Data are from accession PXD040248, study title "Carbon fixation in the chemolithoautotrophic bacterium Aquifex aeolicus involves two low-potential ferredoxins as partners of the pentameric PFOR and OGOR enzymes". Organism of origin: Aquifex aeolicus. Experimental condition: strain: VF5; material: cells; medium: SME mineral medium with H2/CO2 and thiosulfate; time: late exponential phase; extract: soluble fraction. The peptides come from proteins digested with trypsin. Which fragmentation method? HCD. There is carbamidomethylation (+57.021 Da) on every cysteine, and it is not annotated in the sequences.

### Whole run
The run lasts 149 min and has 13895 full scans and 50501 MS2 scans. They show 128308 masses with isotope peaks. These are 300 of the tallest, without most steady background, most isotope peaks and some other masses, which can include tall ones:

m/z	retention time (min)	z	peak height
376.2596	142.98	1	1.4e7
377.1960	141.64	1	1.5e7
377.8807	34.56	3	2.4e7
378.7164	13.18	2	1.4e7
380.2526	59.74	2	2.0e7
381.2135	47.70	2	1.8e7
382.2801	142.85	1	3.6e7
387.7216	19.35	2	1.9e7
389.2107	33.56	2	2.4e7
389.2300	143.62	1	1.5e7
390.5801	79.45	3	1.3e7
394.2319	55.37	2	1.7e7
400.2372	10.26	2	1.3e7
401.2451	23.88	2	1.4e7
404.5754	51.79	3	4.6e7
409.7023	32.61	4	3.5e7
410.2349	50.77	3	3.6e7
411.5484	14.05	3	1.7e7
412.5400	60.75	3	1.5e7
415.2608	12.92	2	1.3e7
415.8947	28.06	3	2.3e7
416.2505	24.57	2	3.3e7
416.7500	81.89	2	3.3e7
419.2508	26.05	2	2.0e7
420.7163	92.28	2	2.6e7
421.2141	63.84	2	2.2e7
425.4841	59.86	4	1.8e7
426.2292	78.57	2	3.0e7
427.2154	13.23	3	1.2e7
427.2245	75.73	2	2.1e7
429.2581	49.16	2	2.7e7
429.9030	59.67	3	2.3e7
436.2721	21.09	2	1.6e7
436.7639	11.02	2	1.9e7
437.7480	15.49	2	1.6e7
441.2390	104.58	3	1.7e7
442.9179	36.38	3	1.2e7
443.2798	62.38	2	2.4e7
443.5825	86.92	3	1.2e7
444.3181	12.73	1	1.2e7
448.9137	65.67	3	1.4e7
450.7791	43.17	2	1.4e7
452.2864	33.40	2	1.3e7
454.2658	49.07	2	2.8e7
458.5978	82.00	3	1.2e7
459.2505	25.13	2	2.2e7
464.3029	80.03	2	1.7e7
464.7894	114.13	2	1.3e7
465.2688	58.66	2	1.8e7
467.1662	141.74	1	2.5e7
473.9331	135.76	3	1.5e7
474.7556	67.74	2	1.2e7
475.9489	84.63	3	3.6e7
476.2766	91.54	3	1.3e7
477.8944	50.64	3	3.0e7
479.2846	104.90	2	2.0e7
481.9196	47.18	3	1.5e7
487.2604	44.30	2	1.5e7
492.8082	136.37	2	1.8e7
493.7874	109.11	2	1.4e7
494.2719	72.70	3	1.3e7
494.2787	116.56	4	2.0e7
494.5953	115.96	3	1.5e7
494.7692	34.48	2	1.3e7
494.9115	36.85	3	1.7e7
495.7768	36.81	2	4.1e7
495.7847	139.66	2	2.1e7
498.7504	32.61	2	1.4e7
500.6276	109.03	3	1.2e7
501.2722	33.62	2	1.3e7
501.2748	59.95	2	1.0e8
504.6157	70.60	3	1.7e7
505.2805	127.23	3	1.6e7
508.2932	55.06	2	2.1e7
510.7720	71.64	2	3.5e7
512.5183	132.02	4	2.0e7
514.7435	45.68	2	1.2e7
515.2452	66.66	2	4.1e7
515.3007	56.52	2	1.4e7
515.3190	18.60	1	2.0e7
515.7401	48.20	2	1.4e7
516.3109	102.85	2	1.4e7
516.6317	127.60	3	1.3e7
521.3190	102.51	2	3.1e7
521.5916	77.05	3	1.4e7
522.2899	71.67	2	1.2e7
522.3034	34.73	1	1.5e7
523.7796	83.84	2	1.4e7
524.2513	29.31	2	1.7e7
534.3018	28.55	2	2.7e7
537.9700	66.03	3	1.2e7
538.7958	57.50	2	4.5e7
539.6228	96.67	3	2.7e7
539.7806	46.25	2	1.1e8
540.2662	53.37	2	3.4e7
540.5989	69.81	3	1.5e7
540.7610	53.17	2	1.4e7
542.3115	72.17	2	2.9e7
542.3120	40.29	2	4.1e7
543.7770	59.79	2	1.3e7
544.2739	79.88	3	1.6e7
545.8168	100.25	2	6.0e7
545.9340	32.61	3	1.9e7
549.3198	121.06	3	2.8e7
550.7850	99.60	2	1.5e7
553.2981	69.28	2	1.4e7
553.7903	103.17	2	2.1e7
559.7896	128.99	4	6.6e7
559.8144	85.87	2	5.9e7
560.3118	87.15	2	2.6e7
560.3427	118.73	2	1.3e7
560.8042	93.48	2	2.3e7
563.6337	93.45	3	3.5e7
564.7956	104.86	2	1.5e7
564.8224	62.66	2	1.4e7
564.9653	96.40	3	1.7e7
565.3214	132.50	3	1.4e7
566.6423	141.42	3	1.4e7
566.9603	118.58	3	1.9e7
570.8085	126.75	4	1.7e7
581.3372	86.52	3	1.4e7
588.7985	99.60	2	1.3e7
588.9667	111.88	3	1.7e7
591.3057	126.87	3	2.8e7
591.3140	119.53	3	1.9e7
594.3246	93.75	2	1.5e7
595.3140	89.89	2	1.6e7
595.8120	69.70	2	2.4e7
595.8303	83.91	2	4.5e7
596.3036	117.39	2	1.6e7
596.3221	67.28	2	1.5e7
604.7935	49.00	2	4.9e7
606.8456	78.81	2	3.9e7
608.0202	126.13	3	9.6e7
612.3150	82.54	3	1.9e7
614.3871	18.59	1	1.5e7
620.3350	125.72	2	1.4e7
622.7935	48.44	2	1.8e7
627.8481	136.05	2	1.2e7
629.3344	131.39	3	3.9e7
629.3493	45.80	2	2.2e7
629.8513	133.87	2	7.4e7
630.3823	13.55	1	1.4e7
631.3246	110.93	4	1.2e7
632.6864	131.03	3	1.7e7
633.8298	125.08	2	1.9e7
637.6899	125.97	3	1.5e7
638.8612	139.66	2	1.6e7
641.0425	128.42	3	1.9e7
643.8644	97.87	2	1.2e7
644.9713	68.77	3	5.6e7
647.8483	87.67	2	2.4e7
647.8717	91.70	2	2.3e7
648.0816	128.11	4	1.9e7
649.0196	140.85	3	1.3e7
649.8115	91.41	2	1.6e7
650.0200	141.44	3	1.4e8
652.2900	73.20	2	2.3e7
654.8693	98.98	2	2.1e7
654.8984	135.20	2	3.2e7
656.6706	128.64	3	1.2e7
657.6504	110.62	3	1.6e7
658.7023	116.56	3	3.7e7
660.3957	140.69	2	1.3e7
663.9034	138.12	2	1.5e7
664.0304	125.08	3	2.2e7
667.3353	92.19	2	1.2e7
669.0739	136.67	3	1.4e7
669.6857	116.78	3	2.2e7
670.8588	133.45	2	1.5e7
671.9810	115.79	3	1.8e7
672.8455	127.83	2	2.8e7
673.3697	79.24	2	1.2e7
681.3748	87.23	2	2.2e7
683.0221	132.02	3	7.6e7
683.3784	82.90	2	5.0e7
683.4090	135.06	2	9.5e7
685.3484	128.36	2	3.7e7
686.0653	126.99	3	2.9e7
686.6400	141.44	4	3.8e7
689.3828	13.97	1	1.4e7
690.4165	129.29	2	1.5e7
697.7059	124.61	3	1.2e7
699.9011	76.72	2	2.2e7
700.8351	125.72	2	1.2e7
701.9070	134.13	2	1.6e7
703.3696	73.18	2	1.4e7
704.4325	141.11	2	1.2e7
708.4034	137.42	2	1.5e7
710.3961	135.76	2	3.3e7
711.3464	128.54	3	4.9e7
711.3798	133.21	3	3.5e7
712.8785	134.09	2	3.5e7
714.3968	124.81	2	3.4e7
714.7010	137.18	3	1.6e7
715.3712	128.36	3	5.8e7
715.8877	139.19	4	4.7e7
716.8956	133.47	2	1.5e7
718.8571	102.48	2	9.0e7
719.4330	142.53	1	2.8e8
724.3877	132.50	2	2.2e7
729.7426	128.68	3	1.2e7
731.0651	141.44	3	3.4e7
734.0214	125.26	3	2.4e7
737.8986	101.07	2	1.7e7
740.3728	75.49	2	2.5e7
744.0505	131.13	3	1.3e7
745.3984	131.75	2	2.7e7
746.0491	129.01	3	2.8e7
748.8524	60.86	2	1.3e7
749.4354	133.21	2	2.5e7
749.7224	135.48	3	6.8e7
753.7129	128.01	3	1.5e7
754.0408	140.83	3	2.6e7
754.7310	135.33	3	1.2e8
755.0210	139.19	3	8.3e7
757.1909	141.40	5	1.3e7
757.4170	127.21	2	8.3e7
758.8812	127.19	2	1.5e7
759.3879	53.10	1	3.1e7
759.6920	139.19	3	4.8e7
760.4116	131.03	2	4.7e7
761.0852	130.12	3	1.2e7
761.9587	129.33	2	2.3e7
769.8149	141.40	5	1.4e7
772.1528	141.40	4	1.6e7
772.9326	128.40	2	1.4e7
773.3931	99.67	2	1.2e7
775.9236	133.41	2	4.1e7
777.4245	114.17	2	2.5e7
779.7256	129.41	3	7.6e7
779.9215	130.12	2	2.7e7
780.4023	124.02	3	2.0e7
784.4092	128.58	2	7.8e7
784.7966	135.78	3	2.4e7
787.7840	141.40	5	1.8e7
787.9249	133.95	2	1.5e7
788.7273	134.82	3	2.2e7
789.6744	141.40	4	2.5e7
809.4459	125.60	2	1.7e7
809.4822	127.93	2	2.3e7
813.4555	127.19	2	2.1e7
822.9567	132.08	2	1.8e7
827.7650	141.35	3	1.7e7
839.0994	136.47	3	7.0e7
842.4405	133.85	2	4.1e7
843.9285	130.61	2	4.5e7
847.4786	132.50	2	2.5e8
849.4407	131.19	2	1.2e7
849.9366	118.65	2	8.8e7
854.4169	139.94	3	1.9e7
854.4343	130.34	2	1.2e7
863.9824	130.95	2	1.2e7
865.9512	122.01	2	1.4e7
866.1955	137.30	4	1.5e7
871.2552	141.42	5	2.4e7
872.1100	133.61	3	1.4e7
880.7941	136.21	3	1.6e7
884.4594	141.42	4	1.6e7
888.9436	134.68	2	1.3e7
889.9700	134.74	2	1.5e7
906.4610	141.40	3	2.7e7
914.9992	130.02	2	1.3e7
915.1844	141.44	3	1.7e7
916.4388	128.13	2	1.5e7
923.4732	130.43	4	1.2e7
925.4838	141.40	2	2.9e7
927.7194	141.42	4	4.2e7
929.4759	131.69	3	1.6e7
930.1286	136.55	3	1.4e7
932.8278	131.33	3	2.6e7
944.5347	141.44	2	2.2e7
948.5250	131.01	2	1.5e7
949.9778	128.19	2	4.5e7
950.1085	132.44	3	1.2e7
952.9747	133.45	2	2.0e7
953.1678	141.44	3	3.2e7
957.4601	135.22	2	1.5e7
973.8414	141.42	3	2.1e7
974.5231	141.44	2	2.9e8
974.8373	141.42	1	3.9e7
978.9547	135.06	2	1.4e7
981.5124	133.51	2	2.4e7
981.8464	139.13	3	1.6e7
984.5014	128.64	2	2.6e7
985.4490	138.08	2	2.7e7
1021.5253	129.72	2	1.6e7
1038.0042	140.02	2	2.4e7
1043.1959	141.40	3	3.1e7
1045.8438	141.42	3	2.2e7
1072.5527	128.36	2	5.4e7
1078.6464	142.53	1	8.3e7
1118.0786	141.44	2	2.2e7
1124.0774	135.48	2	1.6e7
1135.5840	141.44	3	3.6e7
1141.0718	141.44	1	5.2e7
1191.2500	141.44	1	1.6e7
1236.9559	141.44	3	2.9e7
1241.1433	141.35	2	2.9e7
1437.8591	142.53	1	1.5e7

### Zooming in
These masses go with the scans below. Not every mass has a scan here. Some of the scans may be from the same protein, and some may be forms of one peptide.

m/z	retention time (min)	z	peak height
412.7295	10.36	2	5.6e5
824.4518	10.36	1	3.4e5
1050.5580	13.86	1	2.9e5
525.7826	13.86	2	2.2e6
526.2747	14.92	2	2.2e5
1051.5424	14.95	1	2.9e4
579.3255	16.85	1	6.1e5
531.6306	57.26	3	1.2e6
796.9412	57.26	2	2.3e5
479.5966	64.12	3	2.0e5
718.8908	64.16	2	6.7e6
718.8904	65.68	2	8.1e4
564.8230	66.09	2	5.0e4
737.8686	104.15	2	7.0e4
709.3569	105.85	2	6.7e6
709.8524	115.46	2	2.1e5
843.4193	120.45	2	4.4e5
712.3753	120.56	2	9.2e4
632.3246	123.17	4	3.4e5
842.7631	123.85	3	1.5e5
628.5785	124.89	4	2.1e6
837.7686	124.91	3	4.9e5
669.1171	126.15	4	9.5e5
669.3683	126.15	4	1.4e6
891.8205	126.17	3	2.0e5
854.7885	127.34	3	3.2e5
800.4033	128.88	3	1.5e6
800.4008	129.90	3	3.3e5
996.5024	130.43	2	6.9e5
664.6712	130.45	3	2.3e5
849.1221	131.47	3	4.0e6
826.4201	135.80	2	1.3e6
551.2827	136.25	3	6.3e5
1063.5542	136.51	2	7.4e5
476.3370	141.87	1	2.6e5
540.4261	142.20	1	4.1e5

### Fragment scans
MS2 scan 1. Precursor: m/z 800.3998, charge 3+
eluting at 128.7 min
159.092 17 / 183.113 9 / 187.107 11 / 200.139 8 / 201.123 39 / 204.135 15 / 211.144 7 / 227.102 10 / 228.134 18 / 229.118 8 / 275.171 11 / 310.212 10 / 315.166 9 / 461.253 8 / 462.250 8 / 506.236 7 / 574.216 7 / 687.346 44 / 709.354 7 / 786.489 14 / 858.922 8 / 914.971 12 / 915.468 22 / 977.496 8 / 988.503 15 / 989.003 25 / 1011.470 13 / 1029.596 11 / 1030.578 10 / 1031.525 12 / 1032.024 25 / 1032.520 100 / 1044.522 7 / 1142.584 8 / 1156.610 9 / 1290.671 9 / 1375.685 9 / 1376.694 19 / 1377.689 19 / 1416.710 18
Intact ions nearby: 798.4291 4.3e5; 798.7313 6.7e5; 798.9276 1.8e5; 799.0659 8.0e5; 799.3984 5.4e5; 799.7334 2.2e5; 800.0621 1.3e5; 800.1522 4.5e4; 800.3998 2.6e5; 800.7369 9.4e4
Best candidate: M[Oxidation]DPDVPLVVPEVNPEDVKDFK picked at isotope +1 (low)
Protein: Aspartate-semialdehyde dehydrogenase (asd, O67716), if the peptide is right
Marked peaks: 574.216 b5; 977.496 y8; 1416.710 y12

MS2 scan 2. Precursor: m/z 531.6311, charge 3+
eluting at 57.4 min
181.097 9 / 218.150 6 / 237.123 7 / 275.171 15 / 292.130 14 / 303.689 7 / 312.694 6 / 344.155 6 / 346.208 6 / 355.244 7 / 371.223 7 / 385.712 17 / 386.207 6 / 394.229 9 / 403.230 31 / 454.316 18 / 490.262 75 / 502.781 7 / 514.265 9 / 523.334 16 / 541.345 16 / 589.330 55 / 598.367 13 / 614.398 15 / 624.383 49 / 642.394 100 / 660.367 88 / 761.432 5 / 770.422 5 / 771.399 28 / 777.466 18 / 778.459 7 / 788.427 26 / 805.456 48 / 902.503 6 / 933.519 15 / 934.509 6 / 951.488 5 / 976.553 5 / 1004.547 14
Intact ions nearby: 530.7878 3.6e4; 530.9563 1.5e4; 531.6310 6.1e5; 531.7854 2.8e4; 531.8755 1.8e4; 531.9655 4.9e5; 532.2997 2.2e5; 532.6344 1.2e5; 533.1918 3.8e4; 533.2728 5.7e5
Best candidate: RVVVSTYQAVSGAGAK (very high)
Protein: Aspartate-semialdehyde dehydrogenase (asd, O67716)
Marked peaks: 218.150 y2; 237.123 y6-NH3++; 275.171 y3; 292.130 int YQ; 312.694 b6-H2O++; 346.208 y4; 355.244 b3; 385.712 y9-H2O++; 386.207 y5-NH3; 394.229 b7-H2O++; 403.230 y5; 454.316 b4; 490.262 y6; 502.781 b9++; 523.334 b5-H2O; 541.345 b5; 589.330 y7; 614.398 a6; 624.383 b6-H2O; 642.394 b6; 660.367 y8; 770.422 y9-H2O; 771.399 y9-NH3; 777.466 a7; 788.427 y9; 805.456 b7; 933.519 b8; 951.488 y10; 976.553 a9; 1004.547 b9

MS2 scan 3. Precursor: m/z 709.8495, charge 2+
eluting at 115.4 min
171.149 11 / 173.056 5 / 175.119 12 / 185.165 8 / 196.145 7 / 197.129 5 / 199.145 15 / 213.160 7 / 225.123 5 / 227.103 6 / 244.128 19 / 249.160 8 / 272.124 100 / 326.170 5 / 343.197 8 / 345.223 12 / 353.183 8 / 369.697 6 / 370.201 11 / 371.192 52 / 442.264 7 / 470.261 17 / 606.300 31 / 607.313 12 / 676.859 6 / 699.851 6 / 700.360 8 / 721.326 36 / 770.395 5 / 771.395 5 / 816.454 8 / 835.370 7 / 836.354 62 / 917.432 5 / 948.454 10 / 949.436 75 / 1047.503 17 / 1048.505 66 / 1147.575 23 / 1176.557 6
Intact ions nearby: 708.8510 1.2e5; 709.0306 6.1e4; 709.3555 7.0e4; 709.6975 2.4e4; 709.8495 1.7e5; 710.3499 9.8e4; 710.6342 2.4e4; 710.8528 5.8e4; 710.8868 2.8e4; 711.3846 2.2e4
Best candidate: DGVVVIDN[Deamidated]SSAWR (very high)
Protein: Aspartate-semialdehyde dehydrogenase (asd, O67716)
Marked peaks: 171.149 int VV-CO; 173.056 b2; 175.119 y1; 185.165 int VI-CO; 199.145 int VV; 213.160 int VI; 244.128 a3; 272.124 b3; 343.197 a4; 353.183 b4-H2O; 371.192 b4; 442.264 a5; 470.261 b5; 606.300 y5; 721.326 y6; 836.354 y7; 949.436 y8; 1048.505 y9; 1147.575 y10

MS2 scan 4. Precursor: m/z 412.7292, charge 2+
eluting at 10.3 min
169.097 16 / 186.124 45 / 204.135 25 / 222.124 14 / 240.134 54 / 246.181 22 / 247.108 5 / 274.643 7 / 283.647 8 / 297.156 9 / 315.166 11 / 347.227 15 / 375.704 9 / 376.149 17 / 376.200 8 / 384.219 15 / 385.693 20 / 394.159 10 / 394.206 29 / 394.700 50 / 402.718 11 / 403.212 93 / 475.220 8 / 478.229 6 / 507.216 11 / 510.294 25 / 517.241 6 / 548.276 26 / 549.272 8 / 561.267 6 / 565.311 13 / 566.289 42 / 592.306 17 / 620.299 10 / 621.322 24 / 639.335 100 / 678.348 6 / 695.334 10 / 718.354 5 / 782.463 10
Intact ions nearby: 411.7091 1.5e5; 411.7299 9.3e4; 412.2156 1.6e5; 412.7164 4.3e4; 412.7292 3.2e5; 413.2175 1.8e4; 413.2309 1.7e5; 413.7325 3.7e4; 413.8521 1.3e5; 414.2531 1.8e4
Best candidate: GKEYTVK (very high)
Protein: Aspartate-semialdehyde dehydrogenase (asd, O67716)
Marked peaks: 169.097 b2-NH3; 186.124 b2; 246.181 y2; 297.156 b3-H2O; 315.166 b3; 347.227 y3; 375.704 y6-NH3++; 376.149 int EYT-H2O; 384.219 y6++; 394.159 int EYT; 478.229 b4; 510.294 y4; 561.267 b5-H2O; 621.322 y5-H2O; 639.335 y5; 678.348 b6

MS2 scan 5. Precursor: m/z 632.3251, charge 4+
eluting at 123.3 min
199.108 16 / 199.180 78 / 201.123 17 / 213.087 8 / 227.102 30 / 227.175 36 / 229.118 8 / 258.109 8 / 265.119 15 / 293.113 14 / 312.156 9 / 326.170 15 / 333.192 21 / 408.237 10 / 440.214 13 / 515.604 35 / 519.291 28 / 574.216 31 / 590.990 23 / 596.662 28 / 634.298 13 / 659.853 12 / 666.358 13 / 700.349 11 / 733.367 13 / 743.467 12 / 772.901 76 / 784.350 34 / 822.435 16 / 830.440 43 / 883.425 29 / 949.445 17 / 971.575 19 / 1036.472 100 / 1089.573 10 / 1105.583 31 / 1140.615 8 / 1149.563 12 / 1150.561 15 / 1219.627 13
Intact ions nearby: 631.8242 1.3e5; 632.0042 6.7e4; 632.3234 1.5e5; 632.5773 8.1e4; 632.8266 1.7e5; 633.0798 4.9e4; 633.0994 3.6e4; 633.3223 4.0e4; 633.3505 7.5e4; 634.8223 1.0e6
Best candidate: M[Oxidation]DPDVPLVVPEVNPEDVKDFKK (high)
Protein: Aspartate-semialdehyde dehydrogenase (asd, O67716)
Marked peaks: 312.156 int PDV; 326.170 int VPE; 440.214 int PEVN; 515.604 y13+++; 519.291 y4-H2O; 574.216 b5; 659.853 y11++; 772.901 y13++; 784.350 b7; 822.435 y14++; 883.425 b8; 1105.583 y9; 1219.627 y10

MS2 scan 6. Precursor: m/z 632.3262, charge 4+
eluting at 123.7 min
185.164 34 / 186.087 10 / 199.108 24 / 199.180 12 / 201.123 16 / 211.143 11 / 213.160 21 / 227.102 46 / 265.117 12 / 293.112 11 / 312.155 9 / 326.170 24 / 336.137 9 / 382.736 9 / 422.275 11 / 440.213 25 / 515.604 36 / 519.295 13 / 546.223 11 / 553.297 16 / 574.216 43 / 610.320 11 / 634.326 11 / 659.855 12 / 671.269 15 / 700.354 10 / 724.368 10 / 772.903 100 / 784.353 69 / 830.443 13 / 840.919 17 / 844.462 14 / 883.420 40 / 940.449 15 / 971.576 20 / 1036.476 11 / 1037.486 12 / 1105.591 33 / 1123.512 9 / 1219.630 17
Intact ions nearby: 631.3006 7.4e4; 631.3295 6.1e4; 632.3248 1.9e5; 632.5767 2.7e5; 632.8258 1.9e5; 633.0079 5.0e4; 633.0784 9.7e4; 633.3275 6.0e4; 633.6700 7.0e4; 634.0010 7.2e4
Same precursor as scan 5 and at about the same time. The peaks in common include scan 5's b5, b7, b8, y9, y10, y11++, y13++ and y13+++.
Best candidate: M[Oxidation]DPDVPLVVPEVNPEDVKDFKK (very high)
Protein: Aspartate-semialdehyde dehydrogenase (asd, O67716)
Marked peaks: 185.164 int LV-CO; 199.108 int PE-CO; 211.143 int PL; 213.160 int LV; 227.102 int PE; 312.155 int PDV; 326.170 int VPE; 382.736 y6++; 422.275 y3; 440.213 int PEVN; 515.604 y13+++; 519.295 y4-H2O; 546.223 a5; 553.297 y9++; 574.216 b5; 610.320 y10++; 659.855 y11++; 671.269 b6; 724.368 y12++; 772.903 y13++; 784.353 b7; 883.420 b8; 1105.591 y9; 1219.630 y10

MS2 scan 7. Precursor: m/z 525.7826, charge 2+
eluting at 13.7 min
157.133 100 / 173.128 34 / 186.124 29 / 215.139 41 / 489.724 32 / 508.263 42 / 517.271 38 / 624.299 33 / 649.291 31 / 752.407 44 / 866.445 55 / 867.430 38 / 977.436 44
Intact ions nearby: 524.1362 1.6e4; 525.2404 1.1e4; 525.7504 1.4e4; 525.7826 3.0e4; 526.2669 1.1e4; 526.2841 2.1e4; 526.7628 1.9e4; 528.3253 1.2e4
Best candidate: ALNKENSFK (high)
Protein: Aspartate-semialdehyde dehydrogenase (asd, O67716)
Marked peaks: 157.133 a2; 517.271 parent-NH3++; 624.299 y5; 752.407 y6; 866.445 y7

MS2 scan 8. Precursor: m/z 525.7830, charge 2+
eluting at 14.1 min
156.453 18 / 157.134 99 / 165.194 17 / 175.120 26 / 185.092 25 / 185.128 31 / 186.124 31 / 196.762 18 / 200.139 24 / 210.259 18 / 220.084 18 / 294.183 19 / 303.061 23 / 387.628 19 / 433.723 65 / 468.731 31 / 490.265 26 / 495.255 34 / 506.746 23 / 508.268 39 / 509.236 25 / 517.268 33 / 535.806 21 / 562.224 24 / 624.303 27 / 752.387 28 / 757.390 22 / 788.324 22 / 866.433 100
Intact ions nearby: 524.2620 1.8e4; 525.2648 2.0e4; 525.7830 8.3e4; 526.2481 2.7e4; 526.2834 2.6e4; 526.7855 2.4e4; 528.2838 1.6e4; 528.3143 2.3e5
Best candidate: ALNKENSFK (very high)
Protein: Aspartate-semialdehyde dehydrogenase (asd, O67716)
Marked peaks: 157.134 a2; 185.128 b2; 294.183 y2; 433.723 y7++; 490.265 y8++; 495.255 y4; 517.268 parent-NH3++; 624.303 y5; 752.387 y6; 757.390 b7; 866.433 y7

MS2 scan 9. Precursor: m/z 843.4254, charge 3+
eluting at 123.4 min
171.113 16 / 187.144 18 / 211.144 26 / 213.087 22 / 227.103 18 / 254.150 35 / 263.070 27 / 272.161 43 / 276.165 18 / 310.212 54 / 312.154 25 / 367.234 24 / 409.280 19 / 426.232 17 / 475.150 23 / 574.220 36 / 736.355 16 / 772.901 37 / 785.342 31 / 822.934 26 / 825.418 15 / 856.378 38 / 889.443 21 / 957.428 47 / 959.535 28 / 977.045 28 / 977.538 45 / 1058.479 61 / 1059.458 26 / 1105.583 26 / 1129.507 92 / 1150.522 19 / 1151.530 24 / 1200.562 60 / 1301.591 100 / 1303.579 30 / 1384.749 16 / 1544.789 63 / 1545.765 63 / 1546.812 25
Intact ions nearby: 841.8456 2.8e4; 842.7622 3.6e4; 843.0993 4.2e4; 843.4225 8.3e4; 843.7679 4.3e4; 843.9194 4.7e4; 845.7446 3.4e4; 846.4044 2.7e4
Best candidate: M[Oxidation]DPDVPLVVPEVN[Deamidated]PEDVKDFKK picked at isotope +1 (low); alternatively M[Oxidation]DPDVPLVVPEVNPEDVKDFKK picked at isotope +2 (very low)
The extra dalton could be deamidation or an isotope peak.
Protein: Aspartate-semialdehyde dehydrogenase (asd, O67716), if the peptide is right
Marked peaks for the leading candidate: 263.070 b2; 475.150 b4; 574.220 b5; 822.934 y14++; 977.538 y17++; 1105.583 y9; 1545.765 y13

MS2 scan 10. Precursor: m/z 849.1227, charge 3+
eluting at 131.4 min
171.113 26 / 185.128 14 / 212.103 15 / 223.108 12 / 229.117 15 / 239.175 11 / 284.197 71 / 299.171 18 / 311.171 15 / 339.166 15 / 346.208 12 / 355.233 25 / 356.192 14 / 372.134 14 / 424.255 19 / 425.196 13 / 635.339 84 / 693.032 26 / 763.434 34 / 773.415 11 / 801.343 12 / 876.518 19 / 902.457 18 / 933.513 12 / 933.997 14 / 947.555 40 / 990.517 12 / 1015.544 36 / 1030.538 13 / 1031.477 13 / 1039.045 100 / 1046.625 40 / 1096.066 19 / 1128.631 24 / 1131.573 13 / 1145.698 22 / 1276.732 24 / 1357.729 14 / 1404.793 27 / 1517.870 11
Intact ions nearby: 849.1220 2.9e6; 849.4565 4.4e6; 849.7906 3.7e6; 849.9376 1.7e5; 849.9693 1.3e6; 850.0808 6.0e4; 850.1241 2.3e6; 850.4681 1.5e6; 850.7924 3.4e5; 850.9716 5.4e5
Best candidate: GIIANPNCSTIQMVVALKPIYDK (very high)
Protein: Aspartate-semialdehyde dehydrogenase (asd, O67716)
Marked peaks: 171.113 b2; 185.128 int IA; 212.103 int NP; 284.197 b3; 299.171 int IAN; 355.233 b4; 372.134 int PNC; 635.339 y5; 763.434 y6; 876.518 y7; 947.555 y8; 990.517 y17++; 1030.538 y18-NH3++; 1039.045 y18++; 1046.625 y9; 1096.066 y19++; 1145.698 y10; 1276.732 y11; 1404.793 y12; 1517.870 y13

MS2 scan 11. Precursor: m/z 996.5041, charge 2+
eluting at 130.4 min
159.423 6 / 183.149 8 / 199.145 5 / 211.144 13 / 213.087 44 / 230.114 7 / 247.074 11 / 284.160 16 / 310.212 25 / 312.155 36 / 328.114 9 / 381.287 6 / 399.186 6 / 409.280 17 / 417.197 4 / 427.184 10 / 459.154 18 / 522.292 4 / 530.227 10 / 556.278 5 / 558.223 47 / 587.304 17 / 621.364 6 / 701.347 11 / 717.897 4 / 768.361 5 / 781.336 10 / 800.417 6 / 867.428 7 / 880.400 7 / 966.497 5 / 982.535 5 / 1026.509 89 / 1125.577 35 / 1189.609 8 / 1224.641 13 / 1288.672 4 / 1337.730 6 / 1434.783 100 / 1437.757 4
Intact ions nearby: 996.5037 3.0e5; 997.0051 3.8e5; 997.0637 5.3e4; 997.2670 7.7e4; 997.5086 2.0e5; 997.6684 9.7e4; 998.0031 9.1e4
Best candidate: MDPDVPLVVPEVNPEDVK (very high)
Protein: Aspartate-semialdehyde dehydrogenase (asd, O67716)
Marked peaks: 183.149 int PL-CO; 199.145 int VV; 211.144 int PL; 213.087 int DP; 247.074 b2; 310.212 int VPL; 312.155 int PDV; 328.114 int DPD; 409.280 int VPLV; 427.184 int DPDV; 459.154 b4; 522.292 int PDVPL; 530.227 a5; 558.223 b5; 587.304 y5; 621.364 int PDVPLV; 701.347 y6; 717.897 y13++; 768.361 b7; 800.417 y7; 867.428 b8; 966.497 b9; 1026.509 y9; 1125.577 y10; 1224.641 y11; 1337.730 y12; 1434.783 y13

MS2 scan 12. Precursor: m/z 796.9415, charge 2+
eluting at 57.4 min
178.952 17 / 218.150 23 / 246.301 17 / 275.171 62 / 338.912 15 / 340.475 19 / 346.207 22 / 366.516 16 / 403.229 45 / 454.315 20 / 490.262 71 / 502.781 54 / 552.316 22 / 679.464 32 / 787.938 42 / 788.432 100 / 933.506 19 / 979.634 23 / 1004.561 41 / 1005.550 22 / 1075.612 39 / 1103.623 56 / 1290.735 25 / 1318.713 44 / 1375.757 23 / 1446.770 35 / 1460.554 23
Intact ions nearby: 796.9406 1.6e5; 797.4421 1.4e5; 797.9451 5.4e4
Same neutral mass as scan 2, at another charge and at about the same time. Shared peaks include scan 2's b9, b9++, y2, y3, y4, y5, y6 and y9.
Best candidate: RVVVSTYQAVSGAGAK (very high)
Protein: Aspartate-semialdehyde dehydrogenase (asd, O67716)
Marked peaks: 218.150 y2; 275.171 y3; 346.207 y4; 403.229 y5; 454.315 b4; 490.262 y6; 502.781 b9++; 552.316 b10++; 787.938 parent-H2O++; 788.432 y9; 933.506 b8; 1004.561 b9; 1103.623 b10; 1318.713 b13; 1375.757 b14; 1446.770 b15

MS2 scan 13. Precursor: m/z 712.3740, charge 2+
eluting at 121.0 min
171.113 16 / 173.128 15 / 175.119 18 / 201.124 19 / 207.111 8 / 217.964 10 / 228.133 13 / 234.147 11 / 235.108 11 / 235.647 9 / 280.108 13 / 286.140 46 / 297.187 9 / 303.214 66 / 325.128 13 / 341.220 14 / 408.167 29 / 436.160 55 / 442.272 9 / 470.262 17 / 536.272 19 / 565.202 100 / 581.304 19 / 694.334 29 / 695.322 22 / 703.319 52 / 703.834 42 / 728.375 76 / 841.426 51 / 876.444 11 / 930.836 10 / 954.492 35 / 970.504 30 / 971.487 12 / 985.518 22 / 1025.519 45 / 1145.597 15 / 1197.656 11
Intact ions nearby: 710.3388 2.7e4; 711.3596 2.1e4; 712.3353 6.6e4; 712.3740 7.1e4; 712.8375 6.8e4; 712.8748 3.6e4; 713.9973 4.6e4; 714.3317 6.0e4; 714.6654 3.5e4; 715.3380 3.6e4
Best candidate: GIDIALFSAGGSTSK (very high)
Protein: Aspartate-semialdehyde dehydrogenase (asd, O67716)
Marked peaks: 171.113 b2; 234.147 y2; 286.140 b3; 470.262 b5; 536.272 y6; 694.334 y8; 954.492 y10; 1025.519 y11

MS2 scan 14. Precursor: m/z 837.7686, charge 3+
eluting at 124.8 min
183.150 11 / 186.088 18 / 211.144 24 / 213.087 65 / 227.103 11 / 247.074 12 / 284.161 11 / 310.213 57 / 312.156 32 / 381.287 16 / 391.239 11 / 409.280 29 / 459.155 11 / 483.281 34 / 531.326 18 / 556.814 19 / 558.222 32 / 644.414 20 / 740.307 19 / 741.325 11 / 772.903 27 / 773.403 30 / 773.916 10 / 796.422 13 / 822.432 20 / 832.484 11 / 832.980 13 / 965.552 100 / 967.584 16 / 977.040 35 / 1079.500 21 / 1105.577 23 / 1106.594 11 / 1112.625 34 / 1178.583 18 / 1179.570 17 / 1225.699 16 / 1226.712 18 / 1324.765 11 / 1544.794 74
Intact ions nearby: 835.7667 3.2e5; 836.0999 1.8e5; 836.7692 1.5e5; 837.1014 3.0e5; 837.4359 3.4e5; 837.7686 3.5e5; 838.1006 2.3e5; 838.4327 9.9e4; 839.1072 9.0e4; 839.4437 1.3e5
Best candidate: MDPDVPLVVPEVNPEDVKDFKK picked at isotope +1 (high)
Protein: Aspartate-semialdehyde dehydrogenase (asd, O67716)
Marked peaks: 247.074 b2; 310.213 int VPL; 312.156 int PDV; 409.280 int VPLV; 459.155 b4; 558.222 b5; 772.903 y13++; 773.403 y13++ 13C; 822.432 y14++; 977.040 y17++; 1105.577 y9; 1544.794 y13

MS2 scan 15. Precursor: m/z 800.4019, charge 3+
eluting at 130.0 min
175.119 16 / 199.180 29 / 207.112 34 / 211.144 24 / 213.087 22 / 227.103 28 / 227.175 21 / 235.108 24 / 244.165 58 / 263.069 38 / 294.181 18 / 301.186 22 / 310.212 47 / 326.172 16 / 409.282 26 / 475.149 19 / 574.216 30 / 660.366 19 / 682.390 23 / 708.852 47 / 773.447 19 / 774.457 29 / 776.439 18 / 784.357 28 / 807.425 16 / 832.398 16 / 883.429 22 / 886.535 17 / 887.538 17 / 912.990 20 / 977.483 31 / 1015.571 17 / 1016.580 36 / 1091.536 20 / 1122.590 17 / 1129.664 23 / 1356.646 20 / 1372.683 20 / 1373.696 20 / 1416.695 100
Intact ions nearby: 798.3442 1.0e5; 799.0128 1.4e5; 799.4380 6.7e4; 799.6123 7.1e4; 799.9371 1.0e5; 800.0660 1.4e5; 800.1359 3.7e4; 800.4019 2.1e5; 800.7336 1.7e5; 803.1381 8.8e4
Best candidate: M[Oxidation]DPDVPLVVPEVNPEDVKDFK picked at isotope +1 (high)
Protein: Aspartate-semialdehyde dehydrogenase (asd, O67716)
Marked peaks: 263.069 b2; 294.181 y2; 310.212 int VPL; 326.172 int VPE; 409.282 int VPLV; 475.149 b4; 574.216 b5; 708.852 y12++; 784.357 b7; 883.429 b8; 912.990 y16++; 977.483 y8; 1091.536 y9; 1416.695 y12

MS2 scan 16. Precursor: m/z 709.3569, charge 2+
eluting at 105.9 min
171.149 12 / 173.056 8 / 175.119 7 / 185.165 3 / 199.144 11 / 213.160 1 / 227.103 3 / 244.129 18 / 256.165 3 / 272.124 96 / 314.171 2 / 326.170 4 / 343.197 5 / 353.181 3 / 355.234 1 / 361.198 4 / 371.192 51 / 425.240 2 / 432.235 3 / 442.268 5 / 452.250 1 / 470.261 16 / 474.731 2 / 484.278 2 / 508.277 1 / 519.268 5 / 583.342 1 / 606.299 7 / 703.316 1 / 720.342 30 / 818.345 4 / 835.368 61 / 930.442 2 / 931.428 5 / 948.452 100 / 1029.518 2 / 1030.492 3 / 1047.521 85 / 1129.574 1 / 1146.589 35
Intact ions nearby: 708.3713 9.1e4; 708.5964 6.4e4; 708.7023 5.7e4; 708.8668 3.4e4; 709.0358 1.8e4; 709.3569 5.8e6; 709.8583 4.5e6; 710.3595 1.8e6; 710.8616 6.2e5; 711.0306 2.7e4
Compared with scan 3, the neutral mass is about 0.99 Da lighter. Recurring here: that scan's b2, b3, b4, b5, y1 and y5. Moved by the same mass: that scan's y6 to 720.342, y7 to 835.368, y8 to 948.452, y9 to 1047.521, y10 to 1146.589.
Best candidate: DGVVVIDNSSAWR (very high)
Protein: Aspartate-semialdehyde dehydrogenase (asd, O67716)
Marked peaks: 171.149 int VV-CO; 173.056 b2; 175.119 y1; 185.165 int VI-CO; 199.144 int VV; 213.160 int VI; 244.129 a3; 256.165 int GVV; 272.124 b3; 343.197 a4; 353.181 b4-H2O; 355.234 int GVVV; 361.198 y2; 371.192 b4; 432.235 y3; 442.268 a5; 452.250 b5-H2O; 470.261 b5; 474.731 y8++; 519.268 y4; 583.342 b6; 606.299 y5; 703.316 y6-NH3; 720.342 y6; 818.345 y7-NH3; 835.368 y7; 930.442 y8-H2O; 931.428 y8-NH3; 948.452 y8; 1029.518 y9-H2O; 1030.492 y9-NH3; 1047.521 y9; 1146.589 y10

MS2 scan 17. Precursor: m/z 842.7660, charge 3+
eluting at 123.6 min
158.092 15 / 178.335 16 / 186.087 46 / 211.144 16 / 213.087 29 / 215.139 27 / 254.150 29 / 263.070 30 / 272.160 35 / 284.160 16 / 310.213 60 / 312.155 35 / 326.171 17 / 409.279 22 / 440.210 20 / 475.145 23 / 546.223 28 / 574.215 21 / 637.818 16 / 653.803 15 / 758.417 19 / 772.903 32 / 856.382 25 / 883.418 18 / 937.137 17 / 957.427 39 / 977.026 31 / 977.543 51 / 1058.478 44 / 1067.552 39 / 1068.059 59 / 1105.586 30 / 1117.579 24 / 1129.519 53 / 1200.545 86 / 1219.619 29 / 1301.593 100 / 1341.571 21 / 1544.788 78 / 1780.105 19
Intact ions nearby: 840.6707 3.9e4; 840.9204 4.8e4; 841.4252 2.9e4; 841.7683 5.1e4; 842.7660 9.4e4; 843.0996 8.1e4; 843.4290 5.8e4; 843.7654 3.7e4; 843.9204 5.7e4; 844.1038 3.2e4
Same neutral mass as scan 6, at another charge and at about the same time. Shared peaks include that scan's b5, b8, y9, y10 and y13++.
Best candidate: M[Oxidation]DPDVPLVVPEVNPEDVKDFKK (high)
Protein: Aspartate-semialdehyde dehydrogenase (asd, O67716)
Marked peaks: 263.070 b2; 310.213 int VPL; 312.155 int PDV; 326.171 int VPE; 409.279 int VPLV; 440.210 int PEVN; 475.145 b4; 546.223 a5; 574.215 b5; 772.903 y13++; 883.418 b8; 977.026 y17++; 1105.586 y9; 1219.619 y10; 1544.788 y13

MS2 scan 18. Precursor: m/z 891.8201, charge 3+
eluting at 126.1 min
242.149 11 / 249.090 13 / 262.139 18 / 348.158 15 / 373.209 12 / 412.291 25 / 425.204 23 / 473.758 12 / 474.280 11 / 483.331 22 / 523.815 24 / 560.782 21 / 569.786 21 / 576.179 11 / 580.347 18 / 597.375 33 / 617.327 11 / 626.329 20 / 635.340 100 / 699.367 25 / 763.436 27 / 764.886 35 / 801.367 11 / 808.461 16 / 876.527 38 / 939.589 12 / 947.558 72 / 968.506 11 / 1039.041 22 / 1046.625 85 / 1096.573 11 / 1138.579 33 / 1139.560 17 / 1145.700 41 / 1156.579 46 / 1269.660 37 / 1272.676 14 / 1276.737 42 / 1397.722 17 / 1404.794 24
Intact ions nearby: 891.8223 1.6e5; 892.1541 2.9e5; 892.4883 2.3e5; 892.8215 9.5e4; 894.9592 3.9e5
Against scan 10, this peptide measures about 128.09 Da heavier. Recurring here: scan 10's y6, y7, y8, y9, y10, y11, y12 and y18++. Shifted by that mass: scan 10's b3 to 412.291 (b4 here), b4 to 483.331 (b5 here).
Best candidate: KGIIANPNCSTIQMVVALKPIYDK (very high)
Protein: Aspartate-semialdehyde dehydrogenase (asd, O67716)
Marked peaks: 242.149 int IQ; 262.139 y2; 412.291 b4; 425.204 y3; 474.280 y8++; 483.331 b5; 523.815 y9++; 569.786 b11-H2O++; 580.347 b6-NH3; 597.375 b6; 617.327 y5-H2O; 626.329 b12-H2O++; 635.340 y5; 699.367 b13++; 763.436 y6; 764.886 b14++; 808.461 b8; 876.527 y7; 947.558 y8; 968.506 b9; 1039.041 y18++; 1046.625 y9; 1138.579 b11-H2O; 1139.560 b11-NH3; 1145.700 y10; 1156.579 b11; 1269.660 b12; 1276.737 y11; 1397.722 b13; 1404.794 y12

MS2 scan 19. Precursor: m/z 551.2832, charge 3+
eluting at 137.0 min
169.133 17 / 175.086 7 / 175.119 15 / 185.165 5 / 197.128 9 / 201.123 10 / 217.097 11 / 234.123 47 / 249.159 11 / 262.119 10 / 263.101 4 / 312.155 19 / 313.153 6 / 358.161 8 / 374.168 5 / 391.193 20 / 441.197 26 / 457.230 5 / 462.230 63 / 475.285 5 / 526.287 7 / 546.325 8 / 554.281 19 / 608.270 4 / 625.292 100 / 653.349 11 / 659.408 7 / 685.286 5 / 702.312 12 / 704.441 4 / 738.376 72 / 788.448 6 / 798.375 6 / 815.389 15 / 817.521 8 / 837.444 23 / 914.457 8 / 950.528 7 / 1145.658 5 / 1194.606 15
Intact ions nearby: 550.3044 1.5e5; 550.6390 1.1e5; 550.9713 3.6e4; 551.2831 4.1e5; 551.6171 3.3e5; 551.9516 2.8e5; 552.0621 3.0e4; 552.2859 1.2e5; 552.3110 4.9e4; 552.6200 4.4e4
Best candidate: NFPVDELVLYASER (very high)
Protein: Aspartate-semialdehyde dehydrogenase (asd, O67716)
Marked peaks: 169.133 int PV-CO; 175.119 y1; 197.128 int PV; 234.123 a2; 262.119 b2; 312.155 int PVD; 313.153 y5++; 358.161 int DEL; 374.168 y3-NH3; 391.193 y3; 441.197 int PVDE; 457.230 int VDEL; 462.230 y4; 554.281 int PVDEL; 608.270 y5-NH3; 625.292 y5; 653.349 int PVDELV; 685.286 b6-NH3; 702.312 b6; 738.376 y6; 815.389 b7; 837.444 y7; 914.457 b8; 950.528 y8; 1194.606 y10

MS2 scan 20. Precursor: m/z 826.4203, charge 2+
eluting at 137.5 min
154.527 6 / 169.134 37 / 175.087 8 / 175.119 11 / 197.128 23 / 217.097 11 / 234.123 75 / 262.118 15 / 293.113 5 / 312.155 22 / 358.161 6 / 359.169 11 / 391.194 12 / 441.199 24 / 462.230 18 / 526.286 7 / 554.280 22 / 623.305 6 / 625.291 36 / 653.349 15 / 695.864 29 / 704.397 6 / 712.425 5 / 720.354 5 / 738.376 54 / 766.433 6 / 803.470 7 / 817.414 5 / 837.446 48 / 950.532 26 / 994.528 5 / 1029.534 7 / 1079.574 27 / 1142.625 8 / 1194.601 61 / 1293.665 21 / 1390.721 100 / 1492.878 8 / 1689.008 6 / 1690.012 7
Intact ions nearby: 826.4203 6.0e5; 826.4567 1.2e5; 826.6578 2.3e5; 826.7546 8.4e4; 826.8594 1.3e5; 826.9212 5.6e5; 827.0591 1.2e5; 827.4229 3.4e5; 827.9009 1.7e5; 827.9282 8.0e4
Same neutral mass as scan 19, in a different charge state. The peaks in common include that scan's y1, y3, y4, y5, y6, y7, y8 and y10.
Best candidate: NFPVDELVLYASER (very high)
Protein: Aspartate-semialdehyde dehydrogenase (asd, O67716)
Marked peaks: 169.134 int PV-CO; 175.119 y1; 197.128 int PV; 234.123 a2; 262.118 b2; 312.155 int PVD; 358.161 int DEL; 359.169 b3; 391.194 y3; 441.199 int PVDE; 462.230 y4; 554.280 int PVDEL; 625.291 y5; 653.349 int PVDELV; 695.864 y12++; 738.376 y6; 817.414 parent-H2O++; 837.446 y7; 950.532 y8; 1079.574 y9; 1194.601 y10; 1293.665 y11; 1390.721 y12

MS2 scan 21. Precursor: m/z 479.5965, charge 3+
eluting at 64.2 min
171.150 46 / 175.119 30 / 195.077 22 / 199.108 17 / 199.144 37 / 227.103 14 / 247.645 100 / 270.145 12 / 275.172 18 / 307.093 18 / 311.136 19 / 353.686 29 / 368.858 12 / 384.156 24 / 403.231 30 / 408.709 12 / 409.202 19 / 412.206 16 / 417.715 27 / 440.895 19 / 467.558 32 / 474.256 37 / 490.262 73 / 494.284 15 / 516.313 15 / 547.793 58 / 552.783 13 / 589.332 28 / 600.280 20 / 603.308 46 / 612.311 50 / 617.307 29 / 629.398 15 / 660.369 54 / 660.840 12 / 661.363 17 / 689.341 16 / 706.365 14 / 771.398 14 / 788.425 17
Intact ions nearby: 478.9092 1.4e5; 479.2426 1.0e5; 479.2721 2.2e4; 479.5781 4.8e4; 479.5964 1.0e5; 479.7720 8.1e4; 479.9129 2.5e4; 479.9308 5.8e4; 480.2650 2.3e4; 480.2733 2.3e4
Compared with scan 12, this peptide measures about 156.10 Da lighter. Recurring here: that scan's y3, y5, y6 and y9.
Best candidate: VVVSTYQAVSGAGAK (very high)
Protein: Aspartate-semialdehyde dehydrogenase (asd, O67716)
Marked peaks: 171.150 a2; 199.144 b2; 275.172 y3; 403.231 y5; 490.262 y6; 589.332 y7; 660.369 y8; 660.840 y14-NH3++; 771.398 y9-NH3; 788.425 y9

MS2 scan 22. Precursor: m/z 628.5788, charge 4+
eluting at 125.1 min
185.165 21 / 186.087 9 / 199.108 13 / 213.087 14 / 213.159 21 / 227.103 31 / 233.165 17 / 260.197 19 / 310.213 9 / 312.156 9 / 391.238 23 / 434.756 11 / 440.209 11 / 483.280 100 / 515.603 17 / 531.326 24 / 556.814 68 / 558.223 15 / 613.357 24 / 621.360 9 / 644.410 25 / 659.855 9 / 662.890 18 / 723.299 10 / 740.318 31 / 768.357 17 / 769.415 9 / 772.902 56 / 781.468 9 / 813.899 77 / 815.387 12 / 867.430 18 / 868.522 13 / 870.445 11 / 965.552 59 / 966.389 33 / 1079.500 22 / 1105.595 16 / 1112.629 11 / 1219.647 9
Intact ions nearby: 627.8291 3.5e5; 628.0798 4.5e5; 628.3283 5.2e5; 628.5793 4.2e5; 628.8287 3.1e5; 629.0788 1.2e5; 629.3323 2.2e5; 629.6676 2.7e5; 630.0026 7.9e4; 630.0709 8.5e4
Best candidate: MDPDVPLVVPEVNPEDVKDFKK picked at isotope +1 (high)
Protein: Aspartate-semialdehyde dehydrogenase (asd, O67716)
Marked peaks: 515.603 y13+++; 558.223 b5; 659.855 y11++; 768.357 b7; 772.902 y13++; 867.430 b8; 1105.595 y9; 1219.647 y10

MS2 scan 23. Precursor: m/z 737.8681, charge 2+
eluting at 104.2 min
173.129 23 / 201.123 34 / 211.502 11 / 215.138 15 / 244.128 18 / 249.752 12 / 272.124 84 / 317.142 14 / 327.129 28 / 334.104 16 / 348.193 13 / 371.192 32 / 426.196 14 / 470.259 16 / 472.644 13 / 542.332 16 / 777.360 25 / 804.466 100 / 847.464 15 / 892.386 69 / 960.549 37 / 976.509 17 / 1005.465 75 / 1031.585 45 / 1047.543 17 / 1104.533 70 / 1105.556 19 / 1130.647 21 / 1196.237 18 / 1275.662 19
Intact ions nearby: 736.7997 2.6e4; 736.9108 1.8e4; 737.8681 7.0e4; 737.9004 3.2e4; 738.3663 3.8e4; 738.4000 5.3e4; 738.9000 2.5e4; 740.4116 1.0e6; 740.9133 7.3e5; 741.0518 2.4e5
Best candidate: no confident match

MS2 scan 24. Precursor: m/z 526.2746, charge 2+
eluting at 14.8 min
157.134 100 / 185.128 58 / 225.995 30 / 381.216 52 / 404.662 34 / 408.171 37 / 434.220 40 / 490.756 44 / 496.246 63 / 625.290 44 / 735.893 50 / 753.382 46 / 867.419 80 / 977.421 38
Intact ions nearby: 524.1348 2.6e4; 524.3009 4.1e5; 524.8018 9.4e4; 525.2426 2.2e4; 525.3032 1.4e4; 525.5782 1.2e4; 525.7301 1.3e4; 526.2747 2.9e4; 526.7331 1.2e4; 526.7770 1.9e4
Relative to scan 8, the neutral mass is about 0.98 Da heavier. Recurring here: that scan's b2. Moved by the same mass, divided by the ion's charge: that scan's y4 to 496.246, y5 to 625.290, y6 to 753.382, y7 to 867.419, y7++ to 434.220.
Best candidate: ALNKEN[Deamidated]SFK (very high)
Protein: Aspartate-semialdehyde dehydrogenase (asd, O67716)
Marked peaks: 157.134 a2; 185.128 b2; 381.216 y3; 434.220 y7++; 490.756 y8++; 496.246 y4; 625.290 y5; 753.382 y6; 867.419 y7

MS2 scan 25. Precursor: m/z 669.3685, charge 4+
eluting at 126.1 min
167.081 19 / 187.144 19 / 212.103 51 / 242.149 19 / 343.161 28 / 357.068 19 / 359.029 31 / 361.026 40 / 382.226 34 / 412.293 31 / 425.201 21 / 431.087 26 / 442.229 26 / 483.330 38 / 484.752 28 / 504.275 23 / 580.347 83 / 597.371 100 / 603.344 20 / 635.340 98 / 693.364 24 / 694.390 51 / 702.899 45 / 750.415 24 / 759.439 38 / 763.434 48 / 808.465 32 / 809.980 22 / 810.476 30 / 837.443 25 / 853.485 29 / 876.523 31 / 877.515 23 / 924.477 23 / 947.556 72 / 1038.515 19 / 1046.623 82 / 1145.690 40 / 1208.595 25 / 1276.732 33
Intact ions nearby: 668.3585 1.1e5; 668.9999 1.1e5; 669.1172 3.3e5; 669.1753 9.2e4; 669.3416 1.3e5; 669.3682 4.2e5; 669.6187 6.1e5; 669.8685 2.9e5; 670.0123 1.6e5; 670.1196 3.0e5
Best candidate: KGIIANPNCSTIQMVVALKPIYDK picked at isotope +1 (very high)
Protein: Aspartate-semialdehyde dehydrogenase (asd, O67716)
Marked peaks: 212.103 int NP; 242.149 int IQ; 382.226 y6++; 412.293 b4; 425.201 y3; 483.330 b5; 484.752 b9++; 580.347 b6-NH3; 597.371 b6; 635.340 y5; 694.390 y12-NH3++; 702.899 y12++; 750.415 b21+++; 759.439 y13++; 763.434 y6; 808.465 b8; 853.485 y15++; 876.523 y7; 924.477 y16-H2O++; 947.556 y8; 1038.515 b10-NH3; 1046.623 y9; 1145.690 y10; 1276.732 y11

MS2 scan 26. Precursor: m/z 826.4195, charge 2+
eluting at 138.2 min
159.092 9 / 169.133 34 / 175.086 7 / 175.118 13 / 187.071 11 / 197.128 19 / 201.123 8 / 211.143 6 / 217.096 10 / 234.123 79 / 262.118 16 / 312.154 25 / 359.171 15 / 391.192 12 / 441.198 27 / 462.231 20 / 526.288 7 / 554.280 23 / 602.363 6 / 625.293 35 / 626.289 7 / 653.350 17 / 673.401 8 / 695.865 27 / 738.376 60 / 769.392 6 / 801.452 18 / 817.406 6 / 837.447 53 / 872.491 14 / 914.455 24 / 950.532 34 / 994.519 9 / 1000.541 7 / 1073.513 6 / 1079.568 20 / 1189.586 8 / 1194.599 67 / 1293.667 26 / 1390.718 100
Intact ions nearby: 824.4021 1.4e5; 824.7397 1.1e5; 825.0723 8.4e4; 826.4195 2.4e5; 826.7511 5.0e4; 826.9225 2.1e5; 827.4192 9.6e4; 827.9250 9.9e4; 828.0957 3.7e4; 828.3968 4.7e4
The same precursor as scan 20. The peaks in common include scan 20's y6, y7, y8, y9, y10, y11, y12 and y12++.
Best candidate: NFPVDELVLYASER (very high)
Protein: Aspartate-semialdehyde dehydrogenase (asd, O67716)
Marked peaks: 169.133 int PV-CO; 175.118 y1; 197.128 int PV; 234.123 a2; 262.118 b2; 312.154 int PVD; 359.171 b3; 391.192 y3; 441.198 int PVDE; 462.231 y4; 554.280 int PVDEL; 625.293 y5; 653.350 int PVDELV; 695.865 y12++; 738.376 y6; 769.392 y13++; 817.406 parent-H2O++; 837.447 y7; 914.455 b8; 950.532 y8; 1079.568 y9; 1194.599 y10; 1293.667 y11; 1390.718 y12

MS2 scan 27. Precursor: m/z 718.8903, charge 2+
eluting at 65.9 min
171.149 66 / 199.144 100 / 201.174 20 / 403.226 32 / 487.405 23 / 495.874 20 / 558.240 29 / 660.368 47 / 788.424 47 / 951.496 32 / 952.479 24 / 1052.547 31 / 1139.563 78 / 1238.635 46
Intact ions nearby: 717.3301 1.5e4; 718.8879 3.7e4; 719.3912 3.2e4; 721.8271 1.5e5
The same neutral mass as scan 21, at another charge, but 2 min later. The peaks in common include scan 21's b2, y5, y8 and y9.
Best candidate: VVVSTYQAVSGAGAK (very high)
Protein: Aspartate-semialdehyde dehydrogenase (asd, O67716)
Marked peaks: 171.149 a2; 199.144 b2; 403.226 y5; 660.368 y8; 788.424 y9; 951.496 y10; 1052.547 y11; 1139.563 y12; 1238.635 y13

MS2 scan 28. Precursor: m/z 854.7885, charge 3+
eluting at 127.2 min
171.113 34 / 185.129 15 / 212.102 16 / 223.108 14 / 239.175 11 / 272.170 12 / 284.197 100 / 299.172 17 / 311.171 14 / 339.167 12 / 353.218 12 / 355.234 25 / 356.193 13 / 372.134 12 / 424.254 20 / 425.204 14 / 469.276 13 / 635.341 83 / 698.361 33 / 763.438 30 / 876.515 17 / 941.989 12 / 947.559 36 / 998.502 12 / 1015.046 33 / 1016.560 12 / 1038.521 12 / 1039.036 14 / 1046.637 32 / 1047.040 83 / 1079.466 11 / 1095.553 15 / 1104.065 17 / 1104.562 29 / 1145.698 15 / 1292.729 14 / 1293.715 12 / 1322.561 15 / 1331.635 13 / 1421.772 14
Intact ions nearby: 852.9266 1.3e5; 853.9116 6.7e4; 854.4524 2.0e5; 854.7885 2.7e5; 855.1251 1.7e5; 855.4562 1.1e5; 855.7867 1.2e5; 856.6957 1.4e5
Best candidate: GIIANPNCSTIQM[Oxidation]VVALKPIYDK picked at isotope +1 (very high)
Protein: Aspartate-semialdehyde dehydrogenase (asd, O67716)
Marked peaks: 171.113 b2; 185.129 int IA; 212.102 int NP; 284.197 b3; 299.172 int IAN; 355.234 b4; 372.134 int PNC; 425.204 y3; 469.276 b5; 635.341 y5; 763.438 y6; 876.515 y7; 947.559 y8; 1015.046 y18-CH4SO++; 1038.521 y18-NH3++; 1046.637 y9; 1047.040 y18++; 1095.553 y19-NH3++; 1104.065 y19++; 1104.562 y19++ 13C; 1145.698 y10; 1292.729 y11

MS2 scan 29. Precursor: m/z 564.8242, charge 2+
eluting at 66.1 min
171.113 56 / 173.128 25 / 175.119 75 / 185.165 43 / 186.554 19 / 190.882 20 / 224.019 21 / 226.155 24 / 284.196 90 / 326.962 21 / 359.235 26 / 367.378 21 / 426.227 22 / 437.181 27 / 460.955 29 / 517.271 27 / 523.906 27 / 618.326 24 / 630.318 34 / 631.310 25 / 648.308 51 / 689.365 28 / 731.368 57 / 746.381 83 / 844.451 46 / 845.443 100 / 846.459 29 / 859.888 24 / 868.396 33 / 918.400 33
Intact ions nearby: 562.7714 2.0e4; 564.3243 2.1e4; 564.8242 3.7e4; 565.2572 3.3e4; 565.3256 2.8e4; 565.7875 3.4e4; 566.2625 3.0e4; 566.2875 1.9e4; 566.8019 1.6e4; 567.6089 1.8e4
Best candidate: VAIVGATGEVGR (very high)
Protein: Aspartate-semialdehyde dehydrogenase (asd, O67716)
Marked peaks: 171.113 b2; 175.119 y1; 284.196 b3; 517.271 y5; 618.326 y6; 689.365 y7; 746.381 y8; 845.443 y9

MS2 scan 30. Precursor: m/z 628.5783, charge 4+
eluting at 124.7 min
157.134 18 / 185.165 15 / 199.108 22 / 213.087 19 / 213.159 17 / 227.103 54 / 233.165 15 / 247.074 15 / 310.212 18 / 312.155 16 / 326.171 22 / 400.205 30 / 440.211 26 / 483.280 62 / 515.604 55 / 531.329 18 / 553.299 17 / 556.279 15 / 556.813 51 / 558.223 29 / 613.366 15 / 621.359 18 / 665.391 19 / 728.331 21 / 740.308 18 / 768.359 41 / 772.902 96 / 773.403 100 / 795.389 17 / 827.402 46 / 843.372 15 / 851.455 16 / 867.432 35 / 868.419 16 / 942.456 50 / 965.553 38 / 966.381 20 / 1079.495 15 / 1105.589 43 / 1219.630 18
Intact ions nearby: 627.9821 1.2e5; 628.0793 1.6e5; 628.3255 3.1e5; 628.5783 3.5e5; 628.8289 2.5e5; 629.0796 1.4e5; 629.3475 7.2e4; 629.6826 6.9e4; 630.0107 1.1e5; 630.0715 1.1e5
Best candidate: MDPDVPLVVPEVNPEDVKDFKK picked at isotope +1 (high)
Protein: Aspartate-semialdehyde dehydrogenase (asd, O67716)
Marked peaks: 247.074 b2; 310.212 int VPL; 312.155 int PDV; 326.171 int VPE; 440.211 int PEVN; 515.604 y13+++; 553.299 y9++; 558.223 b5; 621.359 int PDVPLV; 768.359 b7; 772.902 y13++; 773.403 y13++ 13C; 867.432 b8; 1105.589 y9; 1219.630 y10

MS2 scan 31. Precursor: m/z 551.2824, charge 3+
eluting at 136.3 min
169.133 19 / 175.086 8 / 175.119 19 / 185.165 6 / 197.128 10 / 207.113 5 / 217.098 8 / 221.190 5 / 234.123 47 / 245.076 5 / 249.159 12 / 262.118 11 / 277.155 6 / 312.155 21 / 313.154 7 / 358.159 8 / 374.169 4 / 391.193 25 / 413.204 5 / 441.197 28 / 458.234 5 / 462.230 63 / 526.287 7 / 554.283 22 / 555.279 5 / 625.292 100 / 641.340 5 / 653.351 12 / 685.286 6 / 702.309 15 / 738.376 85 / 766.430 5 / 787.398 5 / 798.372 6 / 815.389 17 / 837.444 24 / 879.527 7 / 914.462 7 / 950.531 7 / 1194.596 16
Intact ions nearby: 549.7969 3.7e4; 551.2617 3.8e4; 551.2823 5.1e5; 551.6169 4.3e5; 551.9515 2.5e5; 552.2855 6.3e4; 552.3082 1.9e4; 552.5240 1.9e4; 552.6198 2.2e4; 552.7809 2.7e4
The same neutral mass as scan 20, in a different charge state. The peaks in common include scan 20's y1, y3, y4, y5, y6, y7, y8 and y10.
Best candidate: NFPVDELVLYASER (very high)
Protein: Aspartate-semialdehyde dehydrogenase (asd, O67716)
Marked peaks: 169.133 int PV-CO; 175.119 y1; 197.128 int PV; 234.123 a2; 245.076 int DE; 249.159 int LY-CO; 262.118 b2; 277.155 int LY; 312.155 int PVD; 358.159 int DEL; 374.169 y3-NH3; 391.193 y3; 441.197 int PVDE; 462.230 y4; 554.283 int PVDEL; 625.292 y5; 653.351 int PVDELV; 685.286 b6-NH3; 702.309 b6; 738.376 y6; 787.398 a7; 798.372 b7-NH3; 815.389 b7; 837.444 y7; 914.462 b8; 950.531 y8; 1194.596 y10

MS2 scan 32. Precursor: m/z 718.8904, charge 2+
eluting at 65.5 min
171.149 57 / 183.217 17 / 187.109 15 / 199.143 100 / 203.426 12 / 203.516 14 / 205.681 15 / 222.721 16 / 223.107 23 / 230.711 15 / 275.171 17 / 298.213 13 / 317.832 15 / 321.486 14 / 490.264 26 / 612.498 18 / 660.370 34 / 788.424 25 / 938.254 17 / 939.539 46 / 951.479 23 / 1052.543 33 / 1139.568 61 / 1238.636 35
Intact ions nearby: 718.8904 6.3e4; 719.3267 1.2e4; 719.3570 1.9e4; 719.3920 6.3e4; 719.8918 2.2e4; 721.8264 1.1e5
Same precursor as scan 27 and at about the same time. Recurring here: scan 27's b2, y8, y9, y10, y11, y12 and y13.
Best candidate: VVVSTYQAVSGAGAK (very high)
Protein: Aspartate-semialdehyde dehydrogenase (asd, O67716)
Marked peaks: 171.149 a2; 187.109 int VS; 199.143 b2; 275.171 y3; 298.213 b3; 490.264 y6; 660.370 y8; 788.424 y9; 951.479 y10; 1052.543 y11; 1139.568 y12; 1238.636 y13

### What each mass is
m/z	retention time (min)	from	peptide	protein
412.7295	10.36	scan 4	GKEYTVK	asd
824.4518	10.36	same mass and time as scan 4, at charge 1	GKEYTVK	asd
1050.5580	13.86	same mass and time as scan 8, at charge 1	ALNKENSFK	asd
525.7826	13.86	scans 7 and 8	ALNKENSFK	asd
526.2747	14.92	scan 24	ALNKEN[Deamidated]SFK	asd
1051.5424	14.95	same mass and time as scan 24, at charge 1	ALNKEN[Deamidated]SFK	asd
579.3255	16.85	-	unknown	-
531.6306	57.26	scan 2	RVVVSTYQAVSGAGAK	asd
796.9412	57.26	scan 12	RVVVSTYQAVSGAGAK	asd
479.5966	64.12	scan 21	VVVSTYQAVSGAGAK	asd
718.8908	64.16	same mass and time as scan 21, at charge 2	VVVSTYQAVSGAGAK	asd
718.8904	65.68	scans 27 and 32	VVVSTYQAVSGAGAK	asd
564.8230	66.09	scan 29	VAIVGATGEVGR	asd
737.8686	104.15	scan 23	unknown	-
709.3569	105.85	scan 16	DGVVVIDNSSAWR	asd
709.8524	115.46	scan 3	DGVVVIDN[Deamidated]SSAWR	asd
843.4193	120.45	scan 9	M[Oxidation]DPDVPLVVPEVN[Deamidated]PEDVKDFKK picked at isotope +1 (only a guess)	asd, if the peptide is right
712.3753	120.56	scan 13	GIDIALFSAGGSTSK	asd
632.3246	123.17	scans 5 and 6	M[Oxidation]DPDVPLVVPEVNPEDVKDFKK	asd
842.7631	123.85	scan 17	M[Oxidation]DPDVPLVVPEVNPEDVKDFKK	asd
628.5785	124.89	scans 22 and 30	MDPDVPLVVPEVNPEDVKDFKK picked at isotope +1	asd
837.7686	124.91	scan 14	MDPDVPLVVPEVNPEDVKDFKK picked at isotope +1	asd
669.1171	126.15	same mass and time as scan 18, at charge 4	KGIIANPNCSTIQMVVALKPIYDK	asd
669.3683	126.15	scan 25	KGIIANPNCSTIQMVVALKPIYDK picked at isotope +1	asd
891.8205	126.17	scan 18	KGIIANPNCSTIQMVVALKPIYDK	asd
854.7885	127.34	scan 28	GIIANPNCSTIQM[Oxidation]VVALKPIYDK picked at isotope +1	asd
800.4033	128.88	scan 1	M[Oxidation]DPDVPLVVPEVNPEDVKDFK picked at isotope +1 (uncertain)	asd, if the peptide is right
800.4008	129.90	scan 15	M[Oxidation]DPDVPLVVPEVNPEDVKDFK picked at isotope +1	asd
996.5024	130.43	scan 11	MDPDVPLVVPEVNPEDVK	asd
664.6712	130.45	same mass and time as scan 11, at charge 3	MDPDVPLVVPEVNPEDVK	asd
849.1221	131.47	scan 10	GIIANPNCSTIQMVVALKPIYDK	asd
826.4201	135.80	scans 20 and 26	NFPVDELVLYASER	asd
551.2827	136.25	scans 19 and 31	NFPVDELVLYASER	asd
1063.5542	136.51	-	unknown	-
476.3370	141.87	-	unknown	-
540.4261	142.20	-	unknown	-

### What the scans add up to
- Scans 2, 3, 4, 5, 6, 7, 8, 10, 11, 12, 13, 14, 15, 16, 17, 18, 19, 20, 21, 22, 24, 25, 26, 27, 28, 29, 30, 31 and 32: 13 peptides of Aspartate-semialdehyde dehydrogenase (asd, O67716). These scans cover residues 5-16, 26-39, 49-79, 88-146 and 151-166 of its 340 residues. Scans 1 and 9 may belong here too.